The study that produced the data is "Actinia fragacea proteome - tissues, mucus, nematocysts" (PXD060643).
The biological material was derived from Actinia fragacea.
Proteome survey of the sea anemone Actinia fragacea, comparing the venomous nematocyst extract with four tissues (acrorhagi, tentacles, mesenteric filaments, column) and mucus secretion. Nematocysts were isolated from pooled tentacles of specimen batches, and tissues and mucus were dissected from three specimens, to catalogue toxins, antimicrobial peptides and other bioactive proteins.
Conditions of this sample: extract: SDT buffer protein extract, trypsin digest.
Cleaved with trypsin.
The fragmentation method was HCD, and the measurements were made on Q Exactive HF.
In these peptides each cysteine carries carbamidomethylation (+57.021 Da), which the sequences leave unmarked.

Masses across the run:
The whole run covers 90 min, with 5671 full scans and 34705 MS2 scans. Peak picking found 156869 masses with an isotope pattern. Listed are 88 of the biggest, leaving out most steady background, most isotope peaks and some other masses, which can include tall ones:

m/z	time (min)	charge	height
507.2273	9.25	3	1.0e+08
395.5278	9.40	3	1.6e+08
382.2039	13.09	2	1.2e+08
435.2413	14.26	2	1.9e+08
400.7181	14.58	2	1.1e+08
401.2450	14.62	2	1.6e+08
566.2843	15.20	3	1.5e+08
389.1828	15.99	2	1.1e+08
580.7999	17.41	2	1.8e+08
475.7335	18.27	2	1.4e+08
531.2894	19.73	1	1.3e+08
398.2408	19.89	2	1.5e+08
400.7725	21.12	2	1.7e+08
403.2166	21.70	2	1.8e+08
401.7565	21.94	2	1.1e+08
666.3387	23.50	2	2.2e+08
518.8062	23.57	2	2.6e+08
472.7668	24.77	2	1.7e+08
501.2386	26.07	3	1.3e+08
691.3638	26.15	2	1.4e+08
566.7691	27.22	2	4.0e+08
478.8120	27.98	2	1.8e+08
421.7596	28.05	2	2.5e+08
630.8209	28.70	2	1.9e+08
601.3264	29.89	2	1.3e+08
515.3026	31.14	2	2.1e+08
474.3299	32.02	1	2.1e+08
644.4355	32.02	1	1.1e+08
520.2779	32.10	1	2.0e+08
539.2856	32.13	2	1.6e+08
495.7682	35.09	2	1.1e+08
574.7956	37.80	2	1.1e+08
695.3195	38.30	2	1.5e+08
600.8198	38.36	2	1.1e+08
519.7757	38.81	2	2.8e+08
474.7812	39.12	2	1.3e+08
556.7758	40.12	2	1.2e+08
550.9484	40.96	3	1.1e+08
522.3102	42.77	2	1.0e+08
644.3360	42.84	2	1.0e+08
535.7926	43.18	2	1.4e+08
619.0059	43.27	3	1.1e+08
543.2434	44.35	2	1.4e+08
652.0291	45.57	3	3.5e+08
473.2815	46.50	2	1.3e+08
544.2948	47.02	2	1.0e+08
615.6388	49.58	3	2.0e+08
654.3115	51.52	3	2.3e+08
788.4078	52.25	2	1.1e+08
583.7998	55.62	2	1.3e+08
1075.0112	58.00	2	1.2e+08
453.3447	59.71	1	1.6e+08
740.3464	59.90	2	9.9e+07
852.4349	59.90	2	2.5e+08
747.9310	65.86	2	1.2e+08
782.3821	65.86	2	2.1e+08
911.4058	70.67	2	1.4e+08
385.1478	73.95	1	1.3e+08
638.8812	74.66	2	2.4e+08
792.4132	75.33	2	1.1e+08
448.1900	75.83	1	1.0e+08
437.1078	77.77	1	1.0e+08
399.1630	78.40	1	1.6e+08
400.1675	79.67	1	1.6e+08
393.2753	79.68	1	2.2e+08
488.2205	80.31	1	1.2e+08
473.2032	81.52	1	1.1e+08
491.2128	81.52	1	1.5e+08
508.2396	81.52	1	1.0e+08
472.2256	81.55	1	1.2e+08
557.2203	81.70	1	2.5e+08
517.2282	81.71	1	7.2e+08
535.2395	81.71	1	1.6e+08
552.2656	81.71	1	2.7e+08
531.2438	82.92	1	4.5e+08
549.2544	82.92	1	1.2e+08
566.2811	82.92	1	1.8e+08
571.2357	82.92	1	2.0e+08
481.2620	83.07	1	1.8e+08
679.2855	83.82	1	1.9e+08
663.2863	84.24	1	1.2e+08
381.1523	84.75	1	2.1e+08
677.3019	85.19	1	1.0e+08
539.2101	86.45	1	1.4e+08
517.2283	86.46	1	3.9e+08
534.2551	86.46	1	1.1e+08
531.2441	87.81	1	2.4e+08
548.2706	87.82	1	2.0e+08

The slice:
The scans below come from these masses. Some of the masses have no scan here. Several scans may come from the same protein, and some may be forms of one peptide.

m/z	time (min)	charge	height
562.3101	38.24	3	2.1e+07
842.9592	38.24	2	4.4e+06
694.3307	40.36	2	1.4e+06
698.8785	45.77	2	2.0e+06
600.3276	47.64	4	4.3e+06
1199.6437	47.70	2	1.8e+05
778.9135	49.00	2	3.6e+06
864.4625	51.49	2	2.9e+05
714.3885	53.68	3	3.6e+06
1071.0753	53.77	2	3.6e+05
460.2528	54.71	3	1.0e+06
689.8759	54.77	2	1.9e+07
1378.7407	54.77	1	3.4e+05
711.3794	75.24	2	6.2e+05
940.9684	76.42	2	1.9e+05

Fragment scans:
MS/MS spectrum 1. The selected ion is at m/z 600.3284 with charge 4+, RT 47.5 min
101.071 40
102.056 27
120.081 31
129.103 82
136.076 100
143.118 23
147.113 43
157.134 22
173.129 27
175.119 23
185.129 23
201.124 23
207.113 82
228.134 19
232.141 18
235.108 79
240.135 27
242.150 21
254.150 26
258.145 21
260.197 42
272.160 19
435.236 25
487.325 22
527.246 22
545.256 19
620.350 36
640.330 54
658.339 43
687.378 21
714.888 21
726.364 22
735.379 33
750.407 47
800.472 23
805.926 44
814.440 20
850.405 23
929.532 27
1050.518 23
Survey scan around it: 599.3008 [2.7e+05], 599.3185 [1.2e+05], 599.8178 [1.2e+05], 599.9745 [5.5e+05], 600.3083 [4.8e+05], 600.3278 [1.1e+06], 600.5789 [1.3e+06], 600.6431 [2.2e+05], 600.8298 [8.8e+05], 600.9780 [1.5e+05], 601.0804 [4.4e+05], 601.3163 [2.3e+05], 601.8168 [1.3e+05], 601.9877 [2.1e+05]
Fragment ions:
m/z 101.071: Imm-Q
m/z 102.056: a1+
m/z 129.103: y1-H2O+
m/z 147.113: y1+
m/z 157.134: internal AL-CO
m/z 185.129: internal AL
m/z 228.134: internal IN
m/z 240.135: b2-H2O+
m/z 242.150: internal LQ
m/z 254.150: internal SAL-H2O
m/z 258.145: b2+
m/z 260.197: y2+
m/z 272.160: internal SAL
m/z 487.325: y4+
m/z 527.246: b5-H2O+
m/z 545.256: b5+
m/z 640.330: b6-H2O+
m/z 658.339: b6+
m/z 714.888: y12++
m/z 735.379: b13++
m/z 750.407: y13++
m/z 805.926: y14-NH3++
m/z 814.440: y14++
m/z 929.532: y8+
Best candidate: EKESALLQANQEKEEAINILK
Confidence: 99%
Source protein: Rootletin-like isoform X2 (LOC116290534, A0A6P8HLA1, Actinia tenebrosa)

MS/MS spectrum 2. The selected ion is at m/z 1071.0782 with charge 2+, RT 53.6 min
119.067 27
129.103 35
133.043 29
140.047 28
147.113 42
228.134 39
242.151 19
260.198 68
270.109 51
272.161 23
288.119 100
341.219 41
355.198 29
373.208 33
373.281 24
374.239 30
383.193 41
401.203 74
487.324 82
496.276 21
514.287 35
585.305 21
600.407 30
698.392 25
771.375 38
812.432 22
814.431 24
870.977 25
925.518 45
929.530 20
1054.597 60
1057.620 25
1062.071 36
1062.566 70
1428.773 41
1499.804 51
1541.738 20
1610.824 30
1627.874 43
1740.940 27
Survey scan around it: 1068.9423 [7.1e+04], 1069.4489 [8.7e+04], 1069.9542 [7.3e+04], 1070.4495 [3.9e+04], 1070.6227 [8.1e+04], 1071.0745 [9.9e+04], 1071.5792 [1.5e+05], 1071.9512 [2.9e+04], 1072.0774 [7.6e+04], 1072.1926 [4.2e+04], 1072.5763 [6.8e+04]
Against scan 1, the neutral mass is about 257.14 Da lighter. Shared peaks include scan 1's y1+, y2+, y4+, y8+ and y14++. Moved by the same mass: scan 1's b5+ to 288.119 (b3+ here), b6+ to 401.203 (b4+ here).
Fragment ions:
m/z 129.103: y1-H2O+
m/z 147.113: y1+
m/z 228.134: internal IN
m/z 242.151: internal LQ
m/z 260.198: y2+
m/z 270.109: b3-H2O+
m/z 272.161: internal SAL
m/z 288.119: b3+
m/z 341.219: internal INI
m/z 373.208: a4+
m/z 373.281: y3+
m/z 383.193: b4-H2O+
m/z 401.203: b4+
m/z 487.324: y4+
m/z 496.276: b5-H2O+
m/z 514.287: b5+
m/z 600.407: y5+
m/z 771.375: b14++
m/z 814.431: y14++
m/z 870.977: y15++
m/z 929.530: y8+
m/z 1057.620: y9+
m/z 1062.071: prec-H2O++
m/z 1062.566: prec-NH3++
m/z 1428.773: y12+
m/z 1499.804: y13+
m/z 1541.738: b14+
m/z 1610.824: y14-NH3+
m/z 1627.874: y14+
m/z 1740.940: y15+
Best candidate: ESALLQANQEKEEAINILK
Confidence: 99%
Source protein: Rootletin-like isoform X2 (LOC116290534, A0A6P8HLA1, Actinia tenebrosa)

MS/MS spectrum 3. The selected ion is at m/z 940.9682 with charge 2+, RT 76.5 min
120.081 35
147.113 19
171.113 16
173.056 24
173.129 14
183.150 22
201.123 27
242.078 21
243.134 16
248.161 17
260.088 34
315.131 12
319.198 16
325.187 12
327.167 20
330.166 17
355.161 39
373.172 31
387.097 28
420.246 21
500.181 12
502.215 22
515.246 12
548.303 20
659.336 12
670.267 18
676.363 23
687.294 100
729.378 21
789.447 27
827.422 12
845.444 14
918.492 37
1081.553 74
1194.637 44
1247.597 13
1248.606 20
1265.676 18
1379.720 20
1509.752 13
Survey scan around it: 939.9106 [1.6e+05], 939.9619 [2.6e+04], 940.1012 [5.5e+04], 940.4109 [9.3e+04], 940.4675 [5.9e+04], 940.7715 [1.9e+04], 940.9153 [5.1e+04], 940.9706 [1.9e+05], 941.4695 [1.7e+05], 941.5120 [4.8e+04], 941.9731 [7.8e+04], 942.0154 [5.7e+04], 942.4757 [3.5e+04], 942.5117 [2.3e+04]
Fragment ions:
m/z 147.113: y1+
m/z 173.056: b1+
m/z 173.129: internal SL-CO
m/z 201.123: internal SL
m/z 242.078: b2-H2O+
m/z 243.134: internal LE
m/z 248.161: y2+
m/z 260.088: b2+
m/z 315.131: internal ENA
m/z 319.198: y3+
m/z 330.166: internal SLE
m/z 355.161: b3-H2O+
m/z 373.172: b3+
m/z 420.246: y4+
m/z 502.215: b4+
m/z 548.303: y5+
m/z 659.336: y6-NH3+
m/z 670.267: b6-NH3+
m/z 676.363: y6+
m/z 687.294: b6+
m/z 789.447: y7+
m/z 918.492: y8+
m/z 1081.553: y9+
m/z 1194.637: y10+
m/z 1265.676: y11+
m/z 1379.720: y12+
Best candidate: [Carbamyl]-ESLENALYELQQTATK
Confidence: 90%
Source protein: Rootletin-like isoform X2 (LOC116290534, A0A6P8HLA1, Actinia tenebrosa)

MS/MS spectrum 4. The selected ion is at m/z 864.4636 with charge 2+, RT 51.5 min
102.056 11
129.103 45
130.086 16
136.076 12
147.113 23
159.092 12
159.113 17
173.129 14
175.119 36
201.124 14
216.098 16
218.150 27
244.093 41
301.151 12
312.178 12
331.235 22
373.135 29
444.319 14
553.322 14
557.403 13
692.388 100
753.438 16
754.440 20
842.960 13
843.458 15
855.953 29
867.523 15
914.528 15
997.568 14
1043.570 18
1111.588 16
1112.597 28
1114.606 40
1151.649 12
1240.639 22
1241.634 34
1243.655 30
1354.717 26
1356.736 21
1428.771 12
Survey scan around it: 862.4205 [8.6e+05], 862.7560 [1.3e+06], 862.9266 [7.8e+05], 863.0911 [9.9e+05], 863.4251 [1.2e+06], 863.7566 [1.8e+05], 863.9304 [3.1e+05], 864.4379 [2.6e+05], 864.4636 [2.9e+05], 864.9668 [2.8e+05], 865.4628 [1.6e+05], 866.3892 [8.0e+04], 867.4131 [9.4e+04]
Fragment ions:
m/z 102.056: Imm-E
m/z 129.103: y1-H2O+
m/z 130.086: y1-NH3+
m/z 147.113: y1+
m/z 201.124: y2-NH3+
m/z 218.150: y2+
m/z 301.151: b2+
m/z 331.235: y3+
m/z 444.319: y4+
m/z 557.403: y5+
m/z 855.953: prec-NH3++
m/z 914.528: y8+
m/z 1043.570: y9+
m/z 1114.606: y10+
m/z 1243.655: y11+
m/z 1356.736: y12+
Best candidate: [Carbamyl]-KEALEAENQDLLLAK
Confidence: 80%
Other contenders: something else [20%]
Source protein: Rootletin-like isoform X2 (LOC116290534, A0A6P8HLA1, Actinia tenebrosa), if the peptide is right

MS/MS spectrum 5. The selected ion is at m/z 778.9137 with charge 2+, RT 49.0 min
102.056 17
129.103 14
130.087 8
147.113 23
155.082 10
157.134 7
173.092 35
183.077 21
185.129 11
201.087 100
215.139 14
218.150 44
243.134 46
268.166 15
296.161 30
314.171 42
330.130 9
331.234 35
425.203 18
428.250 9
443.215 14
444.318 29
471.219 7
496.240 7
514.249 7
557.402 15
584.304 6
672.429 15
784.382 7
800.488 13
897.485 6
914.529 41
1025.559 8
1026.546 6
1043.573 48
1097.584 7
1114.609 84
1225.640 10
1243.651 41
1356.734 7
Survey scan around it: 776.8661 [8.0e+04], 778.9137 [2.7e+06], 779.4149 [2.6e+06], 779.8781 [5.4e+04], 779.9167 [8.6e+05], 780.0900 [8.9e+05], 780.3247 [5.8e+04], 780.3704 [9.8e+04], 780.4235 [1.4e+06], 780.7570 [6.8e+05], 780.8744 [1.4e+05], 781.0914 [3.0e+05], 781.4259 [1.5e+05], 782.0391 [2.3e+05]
Fragment ions:
m/z 102.056: a1+
m/z 129.103: y1-H2O+
m/z 130.087: y1-NH3+
m/z 147.113: y1+
m/z 157.134: internal AL-CO
m/z 173.092: a2+
m/z 183.077: b2-H2O+
m/z 185.129: internal AL
m/z 201.087: b2+
m/z 215.139: internal LE-CO
m/z 218.150: y2+
m/z 243.134: internal LE
m/z 296.161: b3-H2O+
m/z 314.171: b3+
m/z 330.130: internal EAE
m/z 331.234: y3+
m/z 425.203: b4-H2O+
m/z 443.215: b4+
m/z 444.318: y4+
m/z 471.219: internal NQDL
m/z 496.240: b5-H2O+
m/z 514.249: b5+
m/z 557.402: y5+
m/z 672.429: y6+
m/z 800.488: y7+
m/z 914.529: y8+
m/z 1025.559: y9-H2O+
m/z 1026.546: y9-NH3+
m/z 1043.573: y9+
m/z 1097.584: y10-NH3+
m/z 1114.609: y10+
m/z 1225.640: y11-H2O+
m/z 1243.651: y11+
m/z 1356.734: y12+
Best candidate: EALEAENQDLLLAK
Confidence: 99%
Source protein: Rootletin-like isoform X2 (LOC116290534, A0A6P8HLA1, Actinia tenebrosa)

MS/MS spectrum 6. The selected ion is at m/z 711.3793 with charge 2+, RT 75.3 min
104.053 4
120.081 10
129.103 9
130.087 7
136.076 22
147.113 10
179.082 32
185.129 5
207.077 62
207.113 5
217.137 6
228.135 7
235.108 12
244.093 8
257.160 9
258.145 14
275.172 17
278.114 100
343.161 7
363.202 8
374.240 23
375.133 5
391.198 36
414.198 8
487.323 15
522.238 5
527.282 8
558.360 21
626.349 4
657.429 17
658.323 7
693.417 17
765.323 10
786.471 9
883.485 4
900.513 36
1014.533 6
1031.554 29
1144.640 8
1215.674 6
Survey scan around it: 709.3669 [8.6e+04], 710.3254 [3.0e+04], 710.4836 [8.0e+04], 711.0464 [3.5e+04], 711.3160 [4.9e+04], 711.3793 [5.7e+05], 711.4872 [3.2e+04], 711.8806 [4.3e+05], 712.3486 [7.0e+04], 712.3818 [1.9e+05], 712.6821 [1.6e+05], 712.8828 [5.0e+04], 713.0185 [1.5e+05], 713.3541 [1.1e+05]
Fragment ions:
m/z 104.053: Imm-M
m/z 129.103: y1-H2O+
m/z 130.087: y1-NH3+
m/z 136.076: Imm-Y
m/z 147.113: y1+
m/z 179.082: a1+
m/z 185.129: internal AL
m/z 207.077: b1+
m/z 228.135: internal VQ
m/z 244.093: internal NE
m/z 257.160: y2-H2O+
m/z 258.145: y2-NH3+
m/z 275.172: y2+
m/z 278.114: b2+
m/z 343.161: internal NEV
m/z 363.202: a3+
m/z 374.240: y3+
m/z 375.133: internal MNE
m/z 391.198: b3+
m/z 414.198: internal NEVA
m/z 487.323: y4+
m/z 522.238: b4+
m/z 558.360: y5+
m/z 657.429: y6+
m/z 765.323: b6+
m/z 786.471: y7+
m/z 883.485: y8-NH3+
m/z 900.513: y8+
m/z 1014.533: y9-NH3+
m/z 1031.554: y9+
m/z 1144.640: y10+
m/z 1215.674: y11+
Best candidate: [Carbamyl]-YALMNEVALVQK
Confidence: 90%
Source protein: Rootletin-like isoform X2 (LOC116290534, A0A6P8HLA1, Actinia tenebrosa)

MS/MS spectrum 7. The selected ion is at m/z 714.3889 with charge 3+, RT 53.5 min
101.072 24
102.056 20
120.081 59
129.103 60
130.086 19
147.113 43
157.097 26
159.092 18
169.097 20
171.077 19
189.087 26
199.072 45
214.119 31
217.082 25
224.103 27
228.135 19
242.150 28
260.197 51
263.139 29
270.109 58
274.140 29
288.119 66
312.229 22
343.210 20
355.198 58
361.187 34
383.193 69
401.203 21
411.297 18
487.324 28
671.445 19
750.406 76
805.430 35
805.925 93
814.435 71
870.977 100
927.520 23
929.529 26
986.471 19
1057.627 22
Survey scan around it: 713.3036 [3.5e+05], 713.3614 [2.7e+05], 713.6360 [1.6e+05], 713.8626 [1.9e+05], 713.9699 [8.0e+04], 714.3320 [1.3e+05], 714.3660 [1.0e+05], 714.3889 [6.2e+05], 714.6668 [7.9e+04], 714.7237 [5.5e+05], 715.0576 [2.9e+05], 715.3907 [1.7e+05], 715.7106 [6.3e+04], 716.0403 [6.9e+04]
Same neutral mass as scan 2, at another charge and at about the same time. Recurring here: that scan's b4+, y1+, y2+, y4+, y8+, y9+, y14++ and y15++.
Fragment ions:
m/z 101.072: Imm-Q
m/z 102.056: a1+
m/z 129.103: y1-H2O+
m/z 130.086: y1-NH3+
m/z 147.113: y1+
m/z 189.087: a2+
m/z 199.072: b2-H2O+
m/z 217.082: b2+
m/z 228.135: internal IN
m/z 242.150: internal LQ
m/z 260.197: y2+
m/z 270.109: b3-H2O+
m/z 288.119: b3+
m/z 383.193: b4-H2O+
m/z 401.203: b4+
m/z 487.324: y4+
m/z 671.445: y6+
m/z 750.406: y13++
m/z 805.430: y14-H2O++
m/z 805.925: y14-NH3++
m/z 814.435: y14++
m/z 870.977: y15++
m/z 927.520: y16++
m/z 929.529: y8+
m/z 1057.627: y9+
Best candidate: ESALLQANQEKEEAINILK
Confidence: 99%
Source protein: Rootletin-like isoform X2 (LOC116290534, A0A6P8HLA1, Actinia tenebrosa)

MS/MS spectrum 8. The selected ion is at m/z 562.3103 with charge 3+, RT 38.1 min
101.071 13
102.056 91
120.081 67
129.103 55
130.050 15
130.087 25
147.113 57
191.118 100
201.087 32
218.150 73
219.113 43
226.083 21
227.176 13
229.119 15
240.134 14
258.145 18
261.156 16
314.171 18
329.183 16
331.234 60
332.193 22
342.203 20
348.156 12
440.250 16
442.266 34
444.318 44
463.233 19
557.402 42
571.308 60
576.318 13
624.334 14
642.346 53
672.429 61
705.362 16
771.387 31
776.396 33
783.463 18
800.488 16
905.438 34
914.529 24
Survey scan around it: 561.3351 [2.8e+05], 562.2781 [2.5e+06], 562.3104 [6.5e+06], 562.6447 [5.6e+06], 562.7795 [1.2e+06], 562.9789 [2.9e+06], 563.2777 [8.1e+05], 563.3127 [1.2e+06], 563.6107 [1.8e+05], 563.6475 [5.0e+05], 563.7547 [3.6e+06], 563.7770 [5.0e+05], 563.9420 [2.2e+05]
Relative to scan 5, the neutral mass is about 128.10 Da heavier. Recurring here: scan 5's y1+, y2+, y3+, y4+, y5+, y6+, y7+ and y8+. Shifted by that mass: scan 5's b2+ to 329.183 (b3+ here), b3+ to 442.266 (b4+ here), b4+ to 571.308 (b5+ here), b5+ to 642.346 (b6+ here).
Fragment ions:
m/z 101.071: Imm-Q
m/z 102.056: Imm-E
m/z 129.103: y1-H2O+
m/z 130.087: y1-NH3+
m/z 147.113: y1+
m/z 201.087: internal EA
m/z 218.150: y2+
m/z 227.176: internal LL
m/z 229.119: internal DL
m/z 240.134: b2-H2O+
m/z 258.145: b2+
m/z 314.171: internal EAL
m/z 329.183: b3+
m/z 331.234: y3+
m/z 342.203: internal DLL
m/z 442.266: b4+
m/z 444.318: y4+
m/z 557.402: y5+
m/z 571.308: b5+
m/z 624.334: b6-H2O+
m/z 642.346: b6+
m/z 672.429: y6+
m/z 771.387: b7+
m/z 783.463: y7-NH3+
m/z 800.488: y7+
m/z 914.529: y8+
Best candidate: KEALEAENQDLLLAK
Confidence: 99%
Source protein: Rootletin-like isoform X2 (LOC116290534, A0A6P8HLA1, Actinia tenebrosa)

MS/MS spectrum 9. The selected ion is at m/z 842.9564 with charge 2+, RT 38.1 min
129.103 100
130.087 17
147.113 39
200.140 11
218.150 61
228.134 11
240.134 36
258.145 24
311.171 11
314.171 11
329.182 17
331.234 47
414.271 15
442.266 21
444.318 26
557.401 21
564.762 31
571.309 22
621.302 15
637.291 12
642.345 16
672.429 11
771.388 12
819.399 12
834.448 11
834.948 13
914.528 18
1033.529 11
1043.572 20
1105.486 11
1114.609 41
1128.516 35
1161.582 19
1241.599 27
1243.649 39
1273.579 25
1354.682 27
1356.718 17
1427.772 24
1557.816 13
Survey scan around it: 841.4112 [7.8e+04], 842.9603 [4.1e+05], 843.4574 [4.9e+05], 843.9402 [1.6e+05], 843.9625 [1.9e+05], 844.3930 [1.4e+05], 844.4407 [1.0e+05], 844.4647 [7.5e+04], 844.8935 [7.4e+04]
Same neutral mass as scan 8, at another charge and at about the same time. The peaks in common include scan 8's b7+, y1+, y2+, y3+, y4+, y5+, y6+ and y8+.
Fragment ions:
m/z 129.103: y1-H2O+
m/z 130.087: y1-NH3+
m/z 147.113: y1+
m/z 200.140: y2-H2O+
m/z 218.150: y2+
m/z 240.134: b2-H2O+
m/z 258.145: b2+
m/z 311.171: b3-H2O+
m/z 314.171: internal EAL
m/z 329.182: b3+
m/z 331.234: y3+
m/z 414.271: a4+
m/z 442.266: b4+
m/z 444.318: y4+
m/z 557.401: y5+
m/z 564.762: b10++
m/z 571.309: b5+
m/z 621.302: b11++
m/z 642.345: b6+
m/z 672.429: y6+
m/z 771.388: b7+
m/z 834.448: prec-NH3++
m/z 834.948: prec-NH3++ 13C
m/z 914.528: y8+
m/z 1043.572: y9+
m/z 1114.609: y10+
m/z 1128.516: b10+
m/z 1241.599: b11+
m/z 1243.649: y11+
m/z 1354.682: b12+
m/z 1427.772: y13+
Best candidate: KEALEAENQDLLLAK
Confidence: 90%
Source protein: Rootletin-like isoform X2 (LOC116290534, A0A6P8HLA1, Actinia tenebrosa)

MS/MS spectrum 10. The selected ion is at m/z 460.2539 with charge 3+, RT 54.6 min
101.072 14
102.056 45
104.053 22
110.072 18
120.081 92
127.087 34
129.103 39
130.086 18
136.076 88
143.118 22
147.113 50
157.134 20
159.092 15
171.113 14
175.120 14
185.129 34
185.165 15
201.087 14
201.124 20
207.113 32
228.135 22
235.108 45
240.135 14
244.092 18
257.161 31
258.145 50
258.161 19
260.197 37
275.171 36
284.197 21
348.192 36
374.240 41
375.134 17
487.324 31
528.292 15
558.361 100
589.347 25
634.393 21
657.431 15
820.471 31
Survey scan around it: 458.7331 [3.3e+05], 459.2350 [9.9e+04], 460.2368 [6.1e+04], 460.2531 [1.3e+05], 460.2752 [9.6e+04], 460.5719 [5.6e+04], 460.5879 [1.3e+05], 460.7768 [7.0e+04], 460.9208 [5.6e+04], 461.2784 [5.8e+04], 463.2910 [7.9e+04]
Against scan 6, this peptide measures about 43.00 Da lighter. Recurring here: scan 6's y1+, y2+, y3+, y4+, y5+ and y6+. Shifted by that mass: scan 6's b2+ to 235.108, b3+ to 348.192.
Fragment ions:
m/z 101.072: Imm-Q
m/z 102.056: Imm-E
m/z 104.053: Imm-M
m/z 129.103: y1-H2O+
m/z 130.086: y1-NH3+
m/z 136.076: Imm-Y
m/z 143.118: internal VA-CO
m/z 147.113: y1+
m/z 157.134: internal AL-CO
m/z 171.113: internal VA
m/z 185.129: internal AL
m/z 207.113: a2+
m/z 228.135: internal VQ
m/z 235.108: b2+
m/z 244.092: internal NE
m/z 257.161: y2-H2O+
m/z 258.145: y2-NH3+
m/z 275.171: y2+
m/z 284.197: internal VAL
m/z 348.192: b3+
m/z 374.240: y3+
m/z 375.134: internal MNE
m/z 487.324: y4+
m/z 558.361: y5+
m/z 657.431: y6+
Best candidate: YALMNEVALVQK
Confidence: 99%
Source protein: Rootletin-like isoform X2 (LOC116290534, A0A6P8HLA1, Actinia tenebrosa)

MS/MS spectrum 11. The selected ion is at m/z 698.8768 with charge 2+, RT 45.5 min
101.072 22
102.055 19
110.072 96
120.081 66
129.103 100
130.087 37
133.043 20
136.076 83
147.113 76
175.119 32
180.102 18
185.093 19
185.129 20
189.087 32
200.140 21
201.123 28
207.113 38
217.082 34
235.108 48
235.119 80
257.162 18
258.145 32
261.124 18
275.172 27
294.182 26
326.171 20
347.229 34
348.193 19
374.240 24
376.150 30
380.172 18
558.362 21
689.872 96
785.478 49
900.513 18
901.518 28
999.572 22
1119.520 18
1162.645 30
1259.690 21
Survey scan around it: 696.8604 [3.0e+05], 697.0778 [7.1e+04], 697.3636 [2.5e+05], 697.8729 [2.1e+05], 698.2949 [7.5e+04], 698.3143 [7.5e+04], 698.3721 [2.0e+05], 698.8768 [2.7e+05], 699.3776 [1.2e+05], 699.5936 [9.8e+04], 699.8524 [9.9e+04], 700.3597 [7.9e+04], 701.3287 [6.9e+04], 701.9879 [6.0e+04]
Fragment ions:
m/z 101.072: Imm-Q
m/z 102.055: Imm-E
m/z 129.103: y1-H2O+
m/z 130.087: y1-NH3+
m/z 136.076: Imm-Y
m/z 147.113: y1+
m/z 207.113: a2+
m/z 235.108: b2+
m/z 257.162: y2-H2O+
m/z 258.145: y2-NH3+
m/z 275.172: y2+
m/z 348.193: b3+
m/z 374.240: y3+
m/z 558.362: y5+
m/z 900.513: y8+
m/z 901.518: y8+ 13C
Best candidate: YALM[Oxidation]NEVALVQK at M+2
Confidence: 99%
Source protein: Rootletin-like isoform X2 (LOC116290534, A0A6P8HLA1, Actinia tenebrosa)

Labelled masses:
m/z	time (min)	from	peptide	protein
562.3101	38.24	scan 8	KEALEAENQDLLLAK	Rootletin-like isoform X2 (A0A6P8HLA1)
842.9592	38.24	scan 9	KEALEAENQDLLLAK	Rootletin-like isoform X2 (A0A6P8HLA1)
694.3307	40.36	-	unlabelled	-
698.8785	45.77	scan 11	YALM[Oxidation]NEVALVQK at M+2	Rootletin-like isoform X2 (A0A6P8HLA1)
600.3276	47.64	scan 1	EKESALLQANQEKEEAINILK	Rootletin-like isoform X2 (A0A6P8HLA1)
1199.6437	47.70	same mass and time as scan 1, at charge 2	EKESALLQANQEKEEAINILK	Rootletin-like isoform X2 (A0A6P8HLA1)
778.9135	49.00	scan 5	EALEAENQDLLLAK	Rootletin-like isoform X2 (A0A6P8HLA1)
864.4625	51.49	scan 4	[Carbamyl]-KEALEAENQDLLLAK (uncertain)	Rootletin-like isoform X2 (A0A6P8HLA1), if the peptide is right
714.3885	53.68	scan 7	ESALLQANQEKEEAINILK	Rootletin-like isoform X2 (A0A6P8HLA1)
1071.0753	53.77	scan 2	ESALLQANQEKEEAINILK	Rootletin-like isoform X2 (A0A6P8HLA1)
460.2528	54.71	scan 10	YALMNEVALVQK	Rootletin-like isoform X2 (A0A6P8HLA1)
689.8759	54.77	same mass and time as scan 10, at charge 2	YALMNEVALVQK	Rootletin-like isoform X2 (A0A6P8HLA1)
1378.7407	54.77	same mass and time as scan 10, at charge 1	YALMNEVALVQK	Rootletin-like isoform X2 (A0A6P8HLA1)
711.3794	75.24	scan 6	[Carbamyl]-YALMNEVALVQK	Rootletin-like isoform X2 (A0A6P8HLA1)
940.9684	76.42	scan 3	[Carbamyl]-ESLENALYELQQTATK	Rootletin-like isoform X2 (A0A6P8HLA1)

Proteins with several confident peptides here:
- Scans 1, 2, 3, 5, 6, 7, 8, 9, 10 and 11: 6 peptides of Rootletin-like isoform X2 (LOC116290534, A0A6P8HLA1, Actinia tenebrosa). These scans cover residues 936-951, 956-970, 1030-1050 and 1065-1076 of its 2150 residues. Scan 4 may belong here too.